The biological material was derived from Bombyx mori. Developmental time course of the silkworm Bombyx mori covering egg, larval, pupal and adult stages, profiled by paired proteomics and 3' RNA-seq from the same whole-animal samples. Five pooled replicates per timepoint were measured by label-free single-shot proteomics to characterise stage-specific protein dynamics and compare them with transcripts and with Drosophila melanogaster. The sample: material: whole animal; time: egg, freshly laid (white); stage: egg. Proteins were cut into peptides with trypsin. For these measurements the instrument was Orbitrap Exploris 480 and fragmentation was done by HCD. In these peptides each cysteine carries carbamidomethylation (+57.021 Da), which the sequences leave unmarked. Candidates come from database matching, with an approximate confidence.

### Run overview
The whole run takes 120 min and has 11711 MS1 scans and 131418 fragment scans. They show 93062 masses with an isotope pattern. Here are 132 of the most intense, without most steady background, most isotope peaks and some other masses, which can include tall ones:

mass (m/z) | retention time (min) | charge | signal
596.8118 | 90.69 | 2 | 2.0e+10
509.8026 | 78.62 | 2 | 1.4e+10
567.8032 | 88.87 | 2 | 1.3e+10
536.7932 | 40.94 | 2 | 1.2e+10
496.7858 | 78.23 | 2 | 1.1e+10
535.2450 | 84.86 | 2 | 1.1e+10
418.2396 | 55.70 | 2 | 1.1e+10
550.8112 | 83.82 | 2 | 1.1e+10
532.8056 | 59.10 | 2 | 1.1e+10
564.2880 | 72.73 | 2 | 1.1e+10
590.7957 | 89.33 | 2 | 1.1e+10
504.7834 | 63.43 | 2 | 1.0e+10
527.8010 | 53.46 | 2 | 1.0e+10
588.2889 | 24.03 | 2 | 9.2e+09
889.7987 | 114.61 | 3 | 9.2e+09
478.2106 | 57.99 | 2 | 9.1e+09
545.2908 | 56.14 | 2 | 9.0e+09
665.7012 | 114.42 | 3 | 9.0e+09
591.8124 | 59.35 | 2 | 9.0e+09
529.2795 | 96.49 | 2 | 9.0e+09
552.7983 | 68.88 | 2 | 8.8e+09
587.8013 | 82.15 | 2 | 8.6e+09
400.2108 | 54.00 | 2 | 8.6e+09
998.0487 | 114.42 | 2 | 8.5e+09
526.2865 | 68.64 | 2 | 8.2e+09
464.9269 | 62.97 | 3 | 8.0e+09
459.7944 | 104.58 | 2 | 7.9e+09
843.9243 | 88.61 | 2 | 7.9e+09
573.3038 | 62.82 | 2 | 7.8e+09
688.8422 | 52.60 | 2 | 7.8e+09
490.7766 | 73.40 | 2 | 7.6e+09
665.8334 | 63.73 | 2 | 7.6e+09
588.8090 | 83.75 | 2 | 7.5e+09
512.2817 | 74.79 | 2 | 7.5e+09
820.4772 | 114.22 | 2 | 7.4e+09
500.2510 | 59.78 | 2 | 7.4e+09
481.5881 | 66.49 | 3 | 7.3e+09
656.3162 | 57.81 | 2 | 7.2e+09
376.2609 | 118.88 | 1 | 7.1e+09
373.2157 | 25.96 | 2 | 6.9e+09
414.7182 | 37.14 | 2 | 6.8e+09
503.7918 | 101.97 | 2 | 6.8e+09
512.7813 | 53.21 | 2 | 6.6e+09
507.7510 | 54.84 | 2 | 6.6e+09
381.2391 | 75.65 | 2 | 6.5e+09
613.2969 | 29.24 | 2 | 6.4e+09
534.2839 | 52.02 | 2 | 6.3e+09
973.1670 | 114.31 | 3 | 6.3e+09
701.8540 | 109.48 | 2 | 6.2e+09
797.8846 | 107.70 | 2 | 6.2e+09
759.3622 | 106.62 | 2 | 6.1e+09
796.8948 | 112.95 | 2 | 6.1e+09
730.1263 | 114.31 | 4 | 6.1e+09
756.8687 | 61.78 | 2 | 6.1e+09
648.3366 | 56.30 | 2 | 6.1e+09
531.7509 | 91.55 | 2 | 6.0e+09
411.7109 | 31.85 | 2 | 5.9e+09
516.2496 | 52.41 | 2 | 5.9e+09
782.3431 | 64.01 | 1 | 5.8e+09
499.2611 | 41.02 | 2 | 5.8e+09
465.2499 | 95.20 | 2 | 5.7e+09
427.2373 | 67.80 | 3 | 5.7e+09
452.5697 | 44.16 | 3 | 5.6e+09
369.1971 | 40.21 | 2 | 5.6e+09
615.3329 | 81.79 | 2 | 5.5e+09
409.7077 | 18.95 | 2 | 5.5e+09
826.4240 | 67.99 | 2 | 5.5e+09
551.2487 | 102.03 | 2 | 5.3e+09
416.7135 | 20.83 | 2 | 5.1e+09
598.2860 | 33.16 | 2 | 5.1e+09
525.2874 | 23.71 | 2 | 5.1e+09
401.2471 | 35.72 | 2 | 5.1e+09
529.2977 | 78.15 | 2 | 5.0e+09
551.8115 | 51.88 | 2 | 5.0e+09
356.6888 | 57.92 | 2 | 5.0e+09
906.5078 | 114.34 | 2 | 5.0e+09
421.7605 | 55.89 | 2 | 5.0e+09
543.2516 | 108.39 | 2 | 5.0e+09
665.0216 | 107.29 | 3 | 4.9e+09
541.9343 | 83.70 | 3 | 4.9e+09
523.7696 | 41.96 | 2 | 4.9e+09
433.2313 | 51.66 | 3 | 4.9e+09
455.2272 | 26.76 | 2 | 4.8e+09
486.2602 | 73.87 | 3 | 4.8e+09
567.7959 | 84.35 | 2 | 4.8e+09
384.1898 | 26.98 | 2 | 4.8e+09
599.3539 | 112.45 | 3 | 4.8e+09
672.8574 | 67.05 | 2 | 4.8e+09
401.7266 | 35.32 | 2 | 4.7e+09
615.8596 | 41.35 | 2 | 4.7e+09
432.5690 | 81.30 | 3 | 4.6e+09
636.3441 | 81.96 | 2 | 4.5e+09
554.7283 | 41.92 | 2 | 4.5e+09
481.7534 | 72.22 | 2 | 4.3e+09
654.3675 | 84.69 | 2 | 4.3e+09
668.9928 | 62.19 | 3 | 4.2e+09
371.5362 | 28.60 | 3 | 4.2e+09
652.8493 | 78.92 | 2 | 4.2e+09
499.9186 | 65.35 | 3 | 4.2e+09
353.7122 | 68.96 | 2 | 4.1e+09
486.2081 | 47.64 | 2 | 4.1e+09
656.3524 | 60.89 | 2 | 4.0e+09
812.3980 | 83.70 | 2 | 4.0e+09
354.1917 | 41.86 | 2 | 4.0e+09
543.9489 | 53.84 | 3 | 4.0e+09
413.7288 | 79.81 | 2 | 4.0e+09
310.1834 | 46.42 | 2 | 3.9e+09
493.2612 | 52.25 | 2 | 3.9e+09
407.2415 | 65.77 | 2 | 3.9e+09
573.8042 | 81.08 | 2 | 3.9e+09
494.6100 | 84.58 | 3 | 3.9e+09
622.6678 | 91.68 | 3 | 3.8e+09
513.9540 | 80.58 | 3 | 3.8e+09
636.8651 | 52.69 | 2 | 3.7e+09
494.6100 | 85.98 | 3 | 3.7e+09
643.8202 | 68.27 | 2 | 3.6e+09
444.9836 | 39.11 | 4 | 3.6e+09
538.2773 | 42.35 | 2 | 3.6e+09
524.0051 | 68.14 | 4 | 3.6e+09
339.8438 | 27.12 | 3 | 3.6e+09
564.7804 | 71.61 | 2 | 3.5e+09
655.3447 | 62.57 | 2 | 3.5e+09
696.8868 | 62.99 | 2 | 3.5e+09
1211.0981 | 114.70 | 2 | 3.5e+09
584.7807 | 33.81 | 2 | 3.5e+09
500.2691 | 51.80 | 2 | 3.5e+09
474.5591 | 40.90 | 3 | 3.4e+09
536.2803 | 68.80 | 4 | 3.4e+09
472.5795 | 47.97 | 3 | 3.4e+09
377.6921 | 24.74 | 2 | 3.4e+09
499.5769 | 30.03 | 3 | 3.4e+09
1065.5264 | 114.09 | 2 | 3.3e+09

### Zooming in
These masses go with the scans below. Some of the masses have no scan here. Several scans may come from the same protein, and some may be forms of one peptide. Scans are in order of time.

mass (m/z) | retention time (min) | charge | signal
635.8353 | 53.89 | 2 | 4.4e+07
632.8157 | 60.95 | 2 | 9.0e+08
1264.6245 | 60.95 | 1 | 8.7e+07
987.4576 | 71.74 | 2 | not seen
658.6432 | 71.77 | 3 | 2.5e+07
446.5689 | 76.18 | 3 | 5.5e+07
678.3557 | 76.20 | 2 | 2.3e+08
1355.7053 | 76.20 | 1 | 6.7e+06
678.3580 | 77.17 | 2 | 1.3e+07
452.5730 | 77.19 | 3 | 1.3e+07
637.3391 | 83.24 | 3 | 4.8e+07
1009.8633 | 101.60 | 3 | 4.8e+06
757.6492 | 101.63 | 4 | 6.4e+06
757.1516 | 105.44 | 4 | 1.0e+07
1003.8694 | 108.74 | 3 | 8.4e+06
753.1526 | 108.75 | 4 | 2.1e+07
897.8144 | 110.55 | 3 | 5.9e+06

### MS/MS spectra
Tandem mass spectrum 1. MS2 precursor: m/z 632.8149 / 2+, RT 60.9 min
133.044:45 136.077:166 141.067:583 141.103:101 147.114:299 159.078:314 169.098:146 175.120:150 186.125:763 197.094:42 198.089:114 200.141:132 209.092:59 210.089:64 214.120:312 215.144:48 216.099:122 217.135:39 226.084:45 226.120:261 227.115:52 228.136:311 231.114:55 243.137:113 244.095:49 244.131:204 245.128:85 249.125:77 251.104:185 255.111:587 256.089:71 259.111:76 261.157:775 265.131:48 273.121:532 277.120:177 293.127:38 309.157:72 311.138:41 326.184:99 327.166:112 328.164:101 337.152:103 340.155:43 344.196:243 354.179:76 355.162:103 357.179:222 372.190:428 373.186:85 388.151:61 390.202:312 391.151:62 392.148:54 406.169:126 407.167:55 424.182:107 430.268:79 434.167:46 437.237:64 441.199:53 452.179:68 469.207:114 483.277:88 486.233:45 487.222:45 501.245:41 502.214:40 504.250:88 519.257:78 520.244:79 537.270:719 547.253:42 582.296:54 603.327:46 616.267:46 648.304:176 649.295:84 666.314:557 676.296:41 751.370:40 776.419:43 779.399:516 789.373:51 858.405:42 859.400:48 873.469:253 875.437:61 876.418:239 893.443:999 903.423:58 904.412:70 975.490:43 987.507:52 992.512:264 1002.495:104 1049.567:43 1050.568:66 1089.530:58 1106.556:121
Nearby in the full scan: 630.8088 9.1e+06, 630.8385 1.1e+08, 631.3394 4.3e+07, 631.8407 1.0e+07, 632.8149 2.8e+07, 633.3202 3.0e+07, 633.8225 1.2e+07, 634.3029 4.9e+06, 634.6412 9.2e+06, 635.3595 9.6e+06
Annotated peaks:
- b2-H2O+, 141.067
- y1+, 147.114
- b2+, 159.078
- NV-CO internal, 186.125
- TN-H2O internal, 198.089
- NL-CO internal, 200.141
- NV internal, 214.120
- TN internal, 216.099
- EN-H2O internal, 226.084
- NL internal, 228.136
- LE internal, 243.137
- EN internal, 244.095
- y2-NH3+, 244.131
- a3+, 245.128
- EF-CO internal, 249.125
- b3-H2O+, 255.111
- EF-H2O internal, 259.111
- y2+, 261.157
- b3+, 273.121
- EF internal, 277.120
- NVN internal, 328.164
- a4+, 344.196
- b4-H2O+, 354.179
- b4-NH3+, 355.162
- NLE internal, 357.179
- b4+, 372.190
- y3+, 390.202
- b5-NH3+, 469.207
- b5+, 486.233
- NLEF internal, 504.250
- y4-H2O+, 519.257
- y4-NH3+, 520.244
- y4+, 537.270
- b6-NH3+, 582.296
- y5-H2O+, 648.304
- y5+, 666.314
- y6+, 779.399
- b8-NH3+, 858.405
- b8+, 875.437
- y7-NH3+, 876.418
- y7+, 893.443
- y8-NH3+, 975.490
- y8+, 992.512
- y9-NH3+, 1089.530
- y9+, 1106.556
Interpretation: GTNVNLEFENK, probability 0.99
Source protein: a variant or close relative of Apolipophorins (A0A8R2AKU9)

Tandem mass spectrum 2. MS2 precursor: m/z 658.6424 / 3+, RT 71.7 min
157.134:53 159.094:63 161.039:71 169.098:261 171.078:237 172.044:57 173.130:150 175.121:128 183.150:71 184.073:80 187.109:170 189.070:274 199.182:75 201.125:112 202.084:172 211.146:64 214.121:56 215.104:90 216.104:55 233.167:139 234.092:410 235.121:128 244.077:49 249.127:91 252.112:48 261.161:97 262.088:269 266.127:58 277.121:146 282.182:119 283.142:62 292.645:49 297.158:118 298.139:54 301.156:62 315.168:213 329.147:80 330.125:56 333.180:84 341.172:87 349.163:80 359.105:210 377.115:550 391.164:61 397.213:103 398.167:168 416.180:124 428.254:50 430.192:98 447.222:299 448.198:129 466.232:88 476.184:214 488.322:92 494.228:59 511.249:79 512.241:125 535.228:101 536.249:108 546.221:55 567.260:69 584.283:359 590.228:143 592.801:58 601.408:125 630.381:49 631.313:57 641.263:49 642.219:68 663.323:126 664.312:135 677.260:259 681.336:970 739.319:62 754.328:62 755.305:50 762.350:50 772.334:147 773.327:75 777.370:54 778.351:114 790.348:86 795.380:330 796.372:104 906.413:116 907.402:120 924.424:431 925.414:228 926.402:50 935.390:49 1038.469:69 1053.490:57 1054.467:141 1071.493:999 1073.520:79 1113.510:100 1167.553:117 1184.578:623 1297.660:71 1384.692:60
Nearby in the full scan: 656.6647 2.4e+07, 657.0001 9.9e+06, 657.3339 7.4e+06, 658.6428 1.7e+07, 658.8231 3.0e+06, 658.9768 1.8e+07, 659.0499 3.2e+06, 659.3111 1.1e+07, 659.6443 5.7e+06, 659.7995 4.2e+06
Annotated peaks:
- SI-CO internal, 173.130
- NS-H2O internal, 184.073
- DV-CO internal, 187.109
- SI internal, 201.125
- NS internal, 202.084
- VN internal, 214.121
- DV internal, 215.104
- IF-CO internal, 233.167
- a2+, 234.092
- PH internal, 235.121
- b2-H2O+, 244.077
- FE-CO internal, 249.127
- HN internal, 252.112
- IF internal, 261.161
- b2+, 262.088
- FE internal, 277.121
- y5++, 292.645
- y3-H2O+, 315.168
- DVN internal, 329.147
- y3+, 333.180
- y6++, 341.172
- NPH internal, 349.163
- b3-H2O+, 359.105
- b3+, 377.115
- FEN internal, 391.164
- DVNS internal, 416.180
- NSII internal, 428.254
- y4-NH3+, 430.192
- y4+, 447.222
- b4+, 476.184
- PHNGE internal, 535.228
- y9++, 536.249
- y5-NH3+, 567.260
- y5+, 584.283
- b5+, 590.228
- y6-H2O+, 663.323
- y6-NH3+, 664.312
- b6+, 677.260
- y6+, 681.336
- a7+, 762.350
- b7-H2O+, 772.334
- y7-H2O+, 777.370
- y7-NH3+, 778.351
- b7+, 790.348
- y7+, 795.380
- y8-H2O+, 906.413
- y8-NH3+, 907.402
- y8+, 924.424
- y9-H2O+, 1053.490
- y9-NH3+, 1054.467
- y9+, 1071.493
- y10-NH3+, 1167.553
- y10+, 1184.578
- y11+, 1297.660
- y12+, 1384.692
Interpretation: CTDVNSIIFENPHNGEK, probability 0.99
Source protein: a variant or close relative of Apolipophorins (A0A8R2AKU9)

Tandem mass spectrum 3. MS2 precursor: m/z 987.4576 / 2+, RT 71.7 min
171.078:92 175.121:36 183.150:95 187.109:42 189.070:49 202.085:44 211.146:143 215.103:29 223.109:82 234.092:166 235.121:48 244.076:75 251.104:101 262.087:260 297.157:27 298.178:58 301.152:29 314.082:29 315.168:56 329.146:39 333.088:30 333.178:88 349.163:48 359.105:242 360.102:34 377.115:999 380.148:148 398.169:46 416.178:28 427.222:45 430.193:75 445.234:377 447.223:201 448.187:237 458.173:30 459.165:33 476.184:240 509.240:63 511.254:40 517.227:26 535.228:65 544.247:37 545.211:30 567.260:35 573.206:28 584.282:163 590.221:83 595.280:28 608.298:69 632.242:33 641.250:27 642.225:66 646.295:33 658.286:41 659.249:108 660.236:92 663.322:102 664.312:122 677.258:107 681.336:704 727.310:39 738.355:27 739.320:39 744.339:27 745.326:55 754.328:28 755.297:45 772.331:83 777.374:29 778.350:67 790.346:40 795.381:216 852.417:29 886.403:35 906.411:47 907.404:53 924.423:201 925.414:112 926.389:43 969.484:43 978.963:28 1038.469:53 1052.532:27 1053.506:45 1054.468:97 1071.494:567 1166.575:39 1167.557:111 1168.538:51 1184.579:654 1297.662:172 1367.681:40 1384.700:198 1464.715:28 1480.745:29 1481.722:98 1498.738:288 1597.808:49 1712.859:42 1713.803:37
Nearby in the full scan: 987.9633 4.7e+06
The same neutral mass as scan 2, at another charge and at about the same time. The peaks in common include scan 2's y5+, y6+, y7+, y8+, y9+, y10+, y11+ and y12+.
Annotated peaks:
- DV-CO internal, 187.109
- NS internal, 202.085
- DV internal, 215.103
- a2+, 234.092
- PH internal, 235.121
- b2-H2O+, 244.076
- b2+, 262.087
- VNS internal, 301.152
- y3-H2O+, 315.168
- DVN internal, 329.146
- y3+, 333.178
- NPH internal, 349.163
- b3-H2O+, 359.105
- b3+, 377.115
- DVNS internal, 416.178
- y4-NH3+, 430.193
- y4+, 447.223
- a4+, 448.187
- b4-H2O+, 458.173
- b4+, 476.184
- PHNGE internal, 535.228
- y5-NH3+, 567.260
- b5-NH3+, 573.206
- y5+, 584.282
- b6-H2O+, 659.249
- b6-NH3+, 660.236
- y6-H2O+, 663.322
- y6-NH3+, 664.312
- b6+, 677.258
- y6+, 681.336
- b7-H2O+, 772.331
- y7-H2O+, 777.374
- y7-NH3+, 778.350
- b7+, 790.346
- y7+, 795.381
- b8-NH3+, 886.403
- y8-H2O+, 906.411
- y8-NH3+, 907.404
- y8+, 924.423
- y9-NH3+, 1054.468
- y9+, 1071.494
- y10-H2O+, 1166.575
- y10-NH3+, 1167.557
- y10+, 1184.579
- y11+, 1297.662
- y12-NH3+, 1367.681
- y12+, 1384.700
- y13-NH3+, 1481.722
- y13+, 1498.738
- y14+, 1597.808
Interpretation: CTDVNSIIFENPHNGEK, probability 0.99
Source protein: a variant or close relative of Apolipophorins (A0A8R2AKU9)

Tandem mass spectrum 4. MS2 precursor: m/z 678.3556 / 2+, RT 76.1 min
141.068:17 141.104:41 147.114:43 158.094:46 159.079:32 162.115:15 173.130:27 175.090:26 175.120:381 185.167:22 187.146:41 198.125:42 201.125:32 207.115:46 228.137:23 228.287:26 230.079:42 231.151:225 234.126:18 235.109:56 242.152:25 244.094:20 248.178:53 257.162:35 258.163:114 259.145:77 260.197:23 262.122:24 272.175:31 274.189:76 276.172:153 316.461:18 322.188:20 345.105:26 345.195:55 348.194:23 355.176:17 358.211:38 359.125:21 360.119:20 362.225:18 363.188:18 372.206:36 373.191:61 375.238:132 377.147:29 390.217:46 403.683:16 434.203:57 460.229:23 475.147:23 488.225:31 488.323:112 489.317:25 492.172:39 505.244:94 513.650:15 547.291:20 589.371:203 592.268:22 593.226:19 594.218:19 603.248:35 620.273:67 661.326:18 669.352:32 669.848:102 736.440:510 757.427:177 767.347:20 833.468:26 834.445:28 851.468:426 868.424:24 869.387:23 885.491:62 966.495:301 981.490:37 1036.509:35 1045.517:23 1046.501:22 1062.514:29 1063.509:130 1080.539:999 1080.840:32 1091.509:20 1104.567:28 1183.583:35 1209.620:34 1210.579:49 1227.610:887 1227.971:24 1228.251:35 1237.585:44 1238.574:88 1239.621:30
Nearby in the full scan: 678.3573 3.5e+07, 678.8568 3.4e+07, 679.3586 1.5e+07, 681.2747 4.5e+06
Annotated peaks:
- y1-NH3+, 158.094
- TV-CO internal, 173.130
- y1+, 175.120
- TV internal, 201.125
- ND internal, 230.079
- FN-CO internal, 234.126
- a2+, 248.178
- y2-NH3+, 257.162
- b2-H2O+, 258.163
- b2-NH3+, 259.145
- FN internal, 262.122
- y2+, 274.189
- b2+, 276.172
- NDD internal, 345.105
- y3-NH3+, 358.211
- a3+, 362.225
- b3-H2O+, 372.206
- b3-NH3+, 373.191
- y3+, 375.238
- FND internal, 377.147
- b3+, 390.217
- y4+, 488.323
- b4+, 505.244
- y5+, 589.371
- b5-NH3+, 603.248
- b5+, 620.273
- precursor-H2O++, 669.352
- precursor-NH3++, 669.848
- y6+, 736.440
- b6+, 767.347
- y7-NH3+, 834.445
- y7+, 851.468
- y8+, 966.495
- y9-NH3+, 1063.509
- y9+, 1080.539
- y10-NH3+, 1210.579
- y10+, 1227.610
Interpretation: KFNDDFTLTVR, probability 0.99
Source protein: a variant or close relative of Apolipophorins (A0A8R2AKU9)

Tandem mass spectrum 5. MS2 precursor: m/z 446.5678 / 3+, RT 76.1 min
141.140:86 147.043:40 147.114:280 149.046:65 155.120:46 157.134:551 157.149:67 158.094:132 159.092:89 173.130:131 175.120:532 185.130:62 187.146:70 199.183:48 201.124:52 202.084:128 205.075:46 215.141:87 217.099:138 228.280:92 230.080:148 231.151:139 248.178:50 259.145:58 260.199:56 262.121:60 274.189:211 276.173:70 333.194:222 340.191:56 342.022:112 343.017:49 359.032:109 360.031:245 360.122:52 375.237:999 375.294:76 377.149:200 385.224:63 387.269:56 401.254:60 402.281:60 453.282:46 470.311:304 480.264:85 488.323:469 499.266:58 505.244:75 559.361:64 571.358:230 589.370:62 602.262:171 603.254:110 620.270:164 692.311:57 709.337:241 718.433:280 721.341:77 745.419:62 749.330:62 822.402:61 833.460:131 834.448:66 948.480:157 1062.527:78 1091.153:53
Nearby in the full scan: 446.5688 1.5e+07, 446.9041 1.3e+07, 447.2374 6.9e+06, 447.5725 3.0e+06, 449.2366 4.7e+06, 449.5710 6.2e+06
Against scan 4, the neutral mass is about 18.02 Da lighter. Recurring here: that scan's b2+, b4+, b5+, y1+, y2+, y3+ and y4+. Moved by the same mass: that scan's y5+ to 571.358, y6+ to 718.433, y7+ to 833.460, y8+ to 948.480, y9+ to 1062.527.
Annotated peaks:
- y1-NH3+, 158.094
- TV-CO internal, 173.130
- y1+, 175.120
- LT-CO internal, 187.146
- TV internal, 201.124
- ND-CO internal, 202.084
- LT internal, 215.141
- ND internal, 230.080
- a2+, 248.178
- b2-NH3+, 259.145
- FN internal, 262.121
- y2+, 274.189
- b2+, 276.173
- y3+, 375.237
- FND internal, 377.149
- y4-H2O+, 470.311
- y4+, 488.323
- b4+, 505.244
- y5+, 571.358
- b5-H2O+, 602.262
- b5+, 620.270
- y6+, 718.433
- b6-H2O+, 749.330
- y7+, 833.460
- y8+, 948.480
- y9+, 1062.527
Interpretation: KFNDDFT(-h2o)LTVR, probability 0.80
Source protein: a variant or close relative of Apolipophorins (A0A8R2AKU9), if the peptide is right

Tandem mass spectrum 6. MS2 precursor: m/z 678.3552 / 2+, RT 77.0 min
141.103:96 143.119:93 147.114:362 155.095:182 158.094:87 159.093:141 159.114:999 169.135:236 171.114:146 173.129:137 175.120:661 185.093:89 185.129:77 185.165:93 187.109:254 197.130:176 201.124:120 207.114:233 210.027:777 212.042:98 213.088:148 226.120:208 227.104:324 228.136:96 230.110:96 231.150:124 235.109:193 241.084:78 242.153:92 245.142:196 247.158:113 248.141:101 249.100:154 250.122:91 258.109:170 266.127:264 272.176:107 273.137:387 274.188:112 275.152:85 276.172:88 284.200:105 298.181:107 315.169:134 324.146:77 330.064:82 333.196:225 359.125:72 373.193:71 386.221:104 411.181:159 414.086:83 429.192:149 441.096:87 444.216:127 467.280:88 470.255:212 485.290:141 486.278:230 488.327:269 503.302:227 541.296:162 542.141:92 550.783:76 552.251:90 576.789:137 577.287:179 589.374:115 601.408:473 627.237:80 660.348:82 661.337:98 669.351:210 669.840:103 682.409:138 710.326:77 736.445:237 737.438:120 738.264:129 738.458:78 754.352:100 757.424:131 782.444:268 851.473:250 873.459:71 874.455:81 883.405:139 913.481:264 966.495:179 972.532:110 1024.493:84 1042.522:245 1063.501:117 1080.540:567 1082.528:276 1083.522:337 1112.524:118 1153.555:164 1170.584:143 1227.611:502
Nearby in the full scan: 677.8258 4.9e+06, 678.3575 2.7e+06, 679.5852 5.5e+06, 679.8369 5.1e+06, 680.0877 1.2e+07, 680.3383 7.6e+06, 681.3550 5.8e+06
The same precursor as scan 4. Recurring here: scan 4's y2+, y4+, y5+, y6+, y7+, y8+, y9+ and y10+.
Annotated peaks:
- y1-NH3+, 158.094
- y1+, 175.120
- y2+, 274.188
- b2+, 276.172
- b3-NH3+, 373.193
- y4+, 488.327
- y5+, 589.374
- precursor-H2O++, 669.351
- precursor-NH3++, 669.840
- y6+, 736.445
- y7+, 851.473
- y8+, 966.495
- y9-NH3+, 1063.501
- y9+, 1080.540
- b9+, 1082.528
- b9+ isotope, 1083.522
- y10+, 1227.611
Interpretation: KFNDDFTLTVR, probability 0.99
Source protein: a variant or close relative of Apolipophorins (A0A8R2AKU9)

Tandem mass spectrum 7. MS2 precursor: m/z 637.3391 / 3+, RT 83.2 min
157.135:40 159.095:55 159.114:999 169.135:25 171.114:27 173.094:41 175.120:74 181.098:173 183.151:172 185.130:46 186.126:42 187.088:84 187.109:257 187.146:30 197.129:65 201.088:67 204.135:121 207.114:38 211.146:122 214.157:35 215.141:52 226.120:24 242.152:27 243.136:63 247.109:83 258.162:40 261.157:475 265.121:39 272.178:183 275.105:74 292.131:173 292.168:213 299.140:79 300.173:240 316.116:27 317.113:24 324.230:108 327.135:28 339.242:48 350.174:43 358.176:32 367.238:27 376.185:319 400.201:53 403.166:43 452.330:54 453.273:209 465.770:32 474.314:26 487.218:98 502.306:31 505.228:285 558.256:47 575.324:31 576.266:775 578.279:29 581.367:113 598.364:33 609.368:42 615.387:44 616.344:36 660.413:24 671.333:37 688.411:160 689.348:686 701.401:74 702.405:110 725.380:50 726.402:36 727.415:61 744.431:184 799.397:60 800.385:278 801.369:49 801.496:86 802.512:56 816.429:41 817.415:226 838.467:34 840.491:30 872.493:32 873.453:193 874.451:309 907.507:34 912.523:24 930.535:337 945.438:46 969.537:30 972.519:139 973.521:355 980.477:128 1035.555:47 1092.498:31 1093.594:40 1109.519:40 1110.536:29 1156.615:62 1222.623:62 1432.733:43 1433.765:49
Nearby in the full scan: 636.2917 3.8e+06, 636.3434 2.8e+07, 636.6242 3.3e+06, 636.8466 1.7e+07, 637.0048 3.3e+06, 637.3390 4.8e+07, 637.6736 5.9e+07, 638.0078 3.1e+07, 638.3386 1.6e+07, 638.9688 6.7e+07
Annotated peaks:
- LA-CO internal, 157.135
- a2+, 159.114
- AE-CO internal, 173.094
- PI-CO internal, 183.151
- LA internal, 185.130
- y2-H2O+, 186.126
- b2+, 187.109
- AE internal, 201.088
- y2+, 204.135
- PI internal, 211.146
- QL-CO internal, 214.157
- LE-CO internal, 215.141
- QL internal, 242.152
- LE internal, 243.136
- y3+, 261.157
- YQ internal, 292.131
- YK internal, 292.168
- AED internal, 316.116
- PIL internal, 324.230
- KPI internal, 339.242
- b3+, 350.174
- y4-H2O+, 358.176
- y4+, 376.185
- y8-H2O++, 400.201
- KPIL internal, 452.330
- PILE internal, 453.273
- b8++, 465.770
- y5-H2O+, 487.218
- YKPI internal, 502.306
- y5+, 505.228
- y6-H2O+, 558.256
- b5+, 575.324
- y6+, 576.266
- a6+, 660.413
- y7-H2O+, 671.333
- b6+, 688.411
- y7+, 689.348
- y8-H2O+, 799.397
- y8-NH3+, 800.385
- b7+, 801.496
- b14-H2O++, 816.429
- y8+, 817.415
- b16-H2O++, 873.453
- b8-H2O+, 912.523
- b8+, 930.535
- y9+, 980.477
- y10-NH3+, 1092.498
- b9+, 1093.594
- y10+, 1109.519
- y13+, 1432.733
Interpretation: SVYKPILEYQLAEDGGK, probability 0.99
Source protein: a variant or close relative of Apolipophorins (A0A8R2AKU9)

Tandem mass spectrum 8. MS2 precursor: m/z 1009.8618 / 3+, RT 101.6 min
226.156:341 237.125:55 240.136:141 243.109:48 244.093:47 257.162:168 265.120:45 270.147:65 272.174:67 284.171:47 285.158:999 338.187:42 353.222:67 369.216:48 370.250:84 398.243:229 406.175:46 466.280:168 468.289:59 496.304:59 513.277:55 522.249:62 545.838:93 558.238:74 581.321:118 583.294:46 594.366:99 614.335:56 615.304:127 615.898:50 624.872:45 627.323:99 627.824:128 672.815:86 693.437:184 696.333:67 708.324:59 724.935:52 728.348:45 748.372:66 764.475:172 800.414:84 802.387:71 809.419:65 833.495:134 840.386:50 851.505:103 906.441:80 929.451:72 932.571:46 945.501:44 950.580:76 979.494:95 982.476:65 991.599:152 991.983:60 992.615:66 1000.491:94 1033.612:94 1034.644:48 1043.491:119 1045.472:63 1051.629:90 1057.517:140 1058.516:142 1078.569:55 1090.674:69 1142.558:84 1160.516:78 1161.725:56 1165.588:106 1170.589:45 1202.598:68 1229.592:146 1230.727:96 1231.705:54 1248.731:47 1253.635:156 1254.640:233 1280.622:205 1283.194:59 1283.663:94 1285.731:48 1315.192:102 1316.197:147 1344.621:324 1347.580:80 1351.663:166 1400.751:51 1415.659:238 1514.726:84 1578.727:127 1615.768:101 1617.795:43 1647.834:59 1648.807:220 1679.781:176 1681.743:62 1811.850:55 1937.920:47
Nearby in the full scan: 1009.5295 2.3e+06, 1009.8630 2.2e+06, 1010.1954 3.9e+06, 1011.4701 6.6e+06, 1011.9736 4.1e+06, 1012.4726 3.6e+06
Annotated peaks:
- a3+, 257.162
- b3+, 285.158
- y2+, 338.187
- PASL internal, 369.216
- a4+, 370.250
- b4+, 398.243
- y3+, 466.280
- b10++, 496.304
- y8++, 522.249
- b11++, 545.838
- PKPASL internal, 594.366
- y10++, 615.304
- b13++, 624.872
- y11++, 672.815
- y5+, 696.333
- y12++, 708.324
- b15++, 724.935
- y6+, 809.419
- y14++, 840.386
- y8-CH4SO+, 979.494
- b10+, 991.599
- y8+, 1043.491
- b11+, 1090.674
- y9+, 1142.558
- y10-CH4SO+, 1165.588
- y22++, 1202.598
- y10+, 1229.592
- b13-H2O+, 1230.727
- b13-NH3+, 1231.705
- b13+, 1248.731
- y11-CH4SO+, 1280.622
- y11+, 1344.621
- y12-CH4SO+, 1351.663
- y12+, 1415.659
- y13-CH4SO+, 1514.726
- y13+, 1578.727
- y14-CH4SO+, 1615.768
- y14+, 1679.781
Interpretation: GNLIPKPASLVASVTYAN(deam)SVSM(ox)LDDKYR as its M+1 isotope, probability 0.90
Source protein: a variant or close relative of Apolipophorins (A0A8R2AKU9)

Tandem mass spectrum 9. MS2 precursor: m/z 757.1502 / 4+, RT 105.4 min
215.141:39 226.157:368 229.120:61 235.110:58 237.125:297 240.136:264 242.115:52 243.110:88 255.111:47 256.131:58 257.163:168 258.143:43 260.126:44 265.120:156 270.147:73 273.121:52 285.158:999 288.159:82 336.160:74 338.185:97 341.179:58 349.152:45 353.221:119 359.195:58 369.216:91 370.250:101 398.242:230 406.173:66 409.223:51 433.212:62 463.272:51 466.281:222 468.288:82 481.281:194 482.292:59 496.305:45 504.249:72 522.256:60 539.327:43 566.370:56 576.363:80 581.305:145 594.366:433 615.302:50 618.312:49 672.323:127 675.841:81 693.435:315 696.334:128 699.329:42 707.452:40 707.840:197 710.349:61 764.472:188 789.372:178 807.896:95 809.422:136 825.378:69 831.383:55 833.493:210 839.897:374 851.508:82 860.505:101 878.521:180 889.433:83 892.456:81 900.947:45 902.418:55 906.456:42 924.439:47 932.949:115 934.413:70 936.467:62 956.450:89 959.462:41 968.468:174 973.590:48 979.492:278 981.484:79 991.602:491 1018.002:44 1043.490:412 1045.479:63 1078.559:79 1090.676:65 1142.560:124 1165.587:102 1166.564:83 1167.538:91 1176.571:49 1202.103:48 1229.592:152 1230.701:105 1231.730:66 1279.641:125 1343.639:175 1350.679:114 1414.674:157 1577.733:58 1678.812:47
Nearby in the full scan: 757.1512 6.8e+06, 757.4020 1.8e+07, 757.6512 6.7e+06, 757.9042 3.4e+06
Annotated peaks:
- PK internal, 226.157
- LD internal, 229.120
- YA internal, 235.110
- TY-CO internal, 237.125
- ANS-H2O internal, 255.111
- PAS internal, 256.131
- a3+, 257.163
- TY internal, 265.120
- SVT-H2O internal, 270.147
- ANS internal, 273.121
- b3+, 285.158
- SVT internal, 288.159
- TYA internal, 336.160
- y2+, 338.185
- YAN internal, 349.152
- ASVT internal, 359.195
- PASL internal, 369.216
- a4+, 370.250
- b4+, 398.242
- y3+, 466.281
- PASLV internal, 468.288
- PKPAS internal, 481.281
- b10++, 496.305
- PASLVA internal, 539.327
- y4+, 581.305
- PKPASL internal, 594.366
- y10++, 615.302
- y11++, 672.323
- y12-CH4SO++, 675.841
- y5+, 696.334
- y12-NH3++, 699.329
- y12++, 707.840
- y13++, 789.372
- y14-CH4SO++, 807.896
- y6+, 809.422
- y14-NH3++, 831.383
- y14++, 839.897
- b9-H2O+, 860.505
- b9+, 878.521
- y15++, 889.433
- y7-CH4SO+, 892.456
- y16-CH4SO++, 900.947
- y16-NH3++, 924.439
- y16++, 932.949
- y17-CH4SO++, 936.467
- y7+, 956.450
- y17-H2O++, 959.462
- y17++, 968.468
- b10-H2O+, 973.590
- y8-CH4SO+, 979.492
- b10+, 991.602
- y18++, 1018.002
- y8+, 1043.490
- y9-CH4SO+, 1078.559
- b11+, 1090.676
- y9+, 1142.560
- y10-CH4SO+, 1165.587
- y22++, 1202.103
- y10+, 1229.592
- y11-CH4SO+, 1279.641
- y11+, 1343.639
- y12-CH4SO+, 1350.679
- y12+, 1414.674
- y13+, 1577.733
Interpretation: GNLIPKPASLVASVTYANSVSM(ox)LDDKYR, probability 0.99
Source protein: a variant or close relative of Apolipophorins (A0A8R2AKU9)

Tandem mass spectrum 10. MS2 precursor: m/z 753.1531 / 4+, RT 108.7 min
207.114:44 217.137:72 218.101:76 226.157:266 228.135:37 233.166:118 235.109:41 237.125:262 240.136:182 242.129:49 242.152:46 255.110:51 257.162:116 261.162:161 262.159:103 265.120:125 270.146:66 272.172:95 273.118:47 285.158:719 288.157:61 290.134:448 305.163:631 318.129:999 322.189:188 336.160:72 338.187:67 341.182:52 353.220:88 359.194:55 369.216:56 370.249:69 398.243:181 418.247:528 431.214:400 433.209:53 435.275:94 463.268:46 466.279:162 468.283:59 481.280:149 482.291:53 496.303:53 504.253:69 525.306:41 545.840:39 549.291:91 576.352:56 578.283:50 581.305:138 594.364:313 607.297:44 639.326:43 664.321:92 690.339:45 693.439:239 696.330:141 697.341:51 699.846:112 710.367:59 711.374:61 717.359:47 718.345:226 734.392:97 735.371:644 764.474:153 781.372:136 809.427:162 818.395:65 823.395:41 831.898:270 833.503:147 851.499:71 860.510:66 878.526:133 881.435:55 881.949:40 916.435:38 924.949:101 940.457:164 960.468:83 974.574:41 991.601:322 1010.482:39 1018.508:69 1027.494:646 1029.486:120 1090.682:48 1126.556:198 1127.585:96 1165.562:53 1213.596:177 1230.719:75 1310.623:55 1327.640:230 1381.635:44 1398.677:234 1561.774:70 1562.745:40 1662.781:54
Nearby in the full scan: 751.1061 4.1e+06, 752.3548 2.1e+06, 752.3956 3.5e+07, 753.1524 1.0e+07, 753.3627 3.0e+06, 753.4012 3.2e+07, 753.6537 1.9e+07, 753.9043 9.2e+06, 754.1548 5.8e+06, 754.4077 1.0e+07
Relative to scan 9, this peptide measures about 15.99 Da lighter. The peaks in common include that scan's b10+, b10++, b11+, y2+, y3+, y4+, y5+ and y6+. Moved by the same mass, divided by the ion's charge: that scan's y7+ to 940.457, y8+ to 1027.494, y9+ to 1126.556, y10+ to 1213.596, y10++ to 607.297.
Annotated peaks:
- a3+, 257.162
- SVT-H2O internal, 270.146
- b3+, 285.158
- SVT internal, 288.157
- TYA internal, 336.160
- y2+, 338.187
- ASVT internal, 359.194
- PASL internal, 369.216
- a4+, 370.249
- b4+, 398.243
- y3+, 466.279
- PASLV internal, 468.283
- PKPAS internal, 481.280
- b10++, 496.303
- b11++, 545.840
- y4+, 581.305
- PKPASL internal, 594.364
- y10++, 607.297
- y11++, 664.321
- y5+, 696.330
- y12++, 699.846
- y19+++, 711.374
- y13++, 781.372
- y6+, 809.427
- y14-NH3++, 823.395
- y14++, 831.898
- b9-H2O+, 860.510
- b9+, 878.526
- y15++, 881.435
- y16-NH3++, 916.435
- y16++, 924.949
- y7+, 940.457
- y17++, 960.468
- b10-NH3+, 974.574
- b10+, 991.601
- y8-NH3+, 1010.482
- y8+, 1027.494
- b11+, 1090.682
- y9+, 1126.556
- y10+, 1213.596
- b13-H2O+, 1230.719
- y11-NH3+, 1310.623
- y11+, 1327.640
- y12-NH3+, 1381.635
- y12+, 1398.677
- y14+, 1662.781
Interpretation: GNLIPKPASLVASVTYANSVSMLDDKYR, probability 0.99
Source protein: a variant or close relative of Apolipophorins (A0A8R2AKU9)

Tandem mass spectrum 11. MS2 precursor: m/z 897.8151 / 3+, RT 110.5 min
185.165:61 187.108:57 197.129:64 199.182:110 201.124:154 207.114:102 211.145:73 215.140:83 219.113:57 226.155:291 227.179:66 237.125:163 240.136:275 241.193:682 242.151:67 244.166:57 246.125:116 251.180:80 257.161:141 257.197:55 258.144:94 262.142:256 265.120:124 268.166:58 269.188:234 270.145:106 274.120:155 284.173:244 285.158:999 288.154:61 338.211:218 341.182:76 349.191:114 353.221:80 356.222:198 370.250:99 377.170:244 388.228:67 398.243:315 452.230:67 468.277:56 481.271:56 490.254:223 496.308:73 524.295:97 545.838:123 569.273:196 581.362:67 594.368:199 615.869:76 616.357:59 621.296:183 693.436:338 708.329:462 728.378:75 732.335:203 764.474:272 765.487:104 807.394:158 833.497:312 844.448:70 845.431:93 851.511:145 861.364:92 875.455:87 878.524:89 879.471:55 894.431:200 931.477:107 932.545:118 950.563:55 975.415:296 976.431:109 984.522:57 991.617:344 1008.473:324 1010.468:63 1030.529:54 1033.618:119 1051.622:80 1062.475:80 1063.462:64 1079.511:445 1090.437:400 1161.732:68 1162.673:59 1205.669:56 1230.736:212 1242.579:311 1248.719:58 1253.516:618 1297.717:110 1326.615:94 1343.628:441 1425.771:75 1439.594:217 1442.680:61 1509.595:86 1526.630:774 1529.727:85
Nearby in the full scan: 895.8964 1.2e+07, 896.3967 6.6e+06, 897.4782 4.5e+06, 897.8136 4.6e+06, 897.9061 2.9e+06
Annotated peaks:
- a3+, 257.161
- y2+, 262.142
- b3+, 285.158
- a4+, 370.250
- y3+, 377.170
- b4+, 398.243
- y4+, 490.254
- b10++, 496.308
- b11++, 545.838
- b12++, 581.362
- PKPASL internal, 594.368
- b13-H2O++, 615.869
- b13-NH3++, 616.357
- y5+, 621.296
- y6+, 708.329
- y7+, 807.394
- b9+, 878.524
- y8+, 894.431
- y9+, 1008.473
- y10+, 1079.511
- b13-H2O+, 1230.736
- y11+, 1242.579
- y12+, 1343.628
- y14+, 1529.727
Interpretation: GNLIPKPASLVASVTYANSVSMLDDK as its M+1 isotope, probability 0.99
Source protein: a variant or close relative of Apolipophorins (A0A8R2AKU9)

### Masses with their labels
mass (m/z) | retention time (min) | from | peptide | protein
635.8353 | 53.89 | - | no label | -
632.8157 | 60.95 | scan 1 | GTNVNLEFENK | a variant or close relative of Apolipophorins (A0A8R2AKU9)
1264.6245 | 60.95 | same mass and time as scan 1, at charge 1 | GTNVNLEFENK | a variant or close relative of Apolipophorins (A0A8R2AKU9)
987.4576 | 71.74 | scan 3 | CTDVNSIIFENPHNGEK | a variant or close relative of Apolipophorins (A0A8R2AKU9)
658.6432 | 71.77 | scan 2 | CTDVNSIIFENPHNGEK | a variant or close relative of Apolipophorins (A0A8R2AKU9)
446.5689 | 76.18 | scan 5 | KFNDDFT(-h2o)LTVR (uncertain) | a variant or close relative of Apolipophorins (A0A8R2AKU9), if the peptide is right
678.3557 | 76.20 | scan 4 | KFNDDFTLTVR | a variant or close relative of Apolipophorins (A0A8R2AKU9)
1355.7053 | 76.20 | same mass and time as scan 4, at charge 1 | KFNDDFTLTVR | a variant or close relative of Apolipophorins (A0A8R2AKU9)
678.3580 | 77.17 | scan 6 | KFNDDFTLTVR | a variant or close relative of Apolipophorins (A0A8R2AKU9)
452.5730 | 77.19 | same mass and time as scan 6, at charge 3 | KFNDDFTLTVR | a variant or close relative of Apolipophorins (A0A8R2AKU9)
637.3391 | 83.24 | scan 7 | SVYKPILEYQLAEDGGK | a variant or close relative of Apolipophorins (A0A8R2AKU9)
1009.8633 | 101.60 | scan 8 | GNLIPKPASLVASVTYAN(deam)SVSM(ox)LDDKYR as its M+1 isotope | a variant or close relative of Apolipophorins (A0A8R2AKU9)
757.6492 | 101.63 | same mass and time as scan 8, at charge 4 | GNLIPKPASLVASVTYAN(deam)SVSM(ox)LDDKYR as its M+1 isotope | a variant or close relative of Apolipophorins (A0A8R2AKU9)
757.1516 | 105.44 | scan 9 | GNLIPKPASLVASVTYANSVSM(ox)LDDKYR | a variant or close relative of Apolipophorins (A0A8R2AKU9)
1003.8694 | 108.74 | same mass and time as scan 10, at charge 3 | GNLIPKPASLVASVTYANSVSMLDDKYR | a variant or close relative of Apolipophorins (A0A8R2AKU9)
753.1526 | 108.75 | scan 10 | GNLIPKPASLVASVTYANSVSMLDDKYR | a variant or close relative of Apolipophorins (A0A8R2AKU9)
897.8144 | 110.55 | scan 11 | GNLIPKPASLVASVTYANSVSMLDDK as its M+1 isotope | a variant or close relative of Apolipophorins (A0A8R2AKU9)

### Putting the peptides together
- Scans 1, 2, 3, 4, 6, 7, 8, 9, 10 and 11: 6 peptides of Apolipophorins (A0A8R2AKU9) or of its close relatives. Scan 5 may belong here too.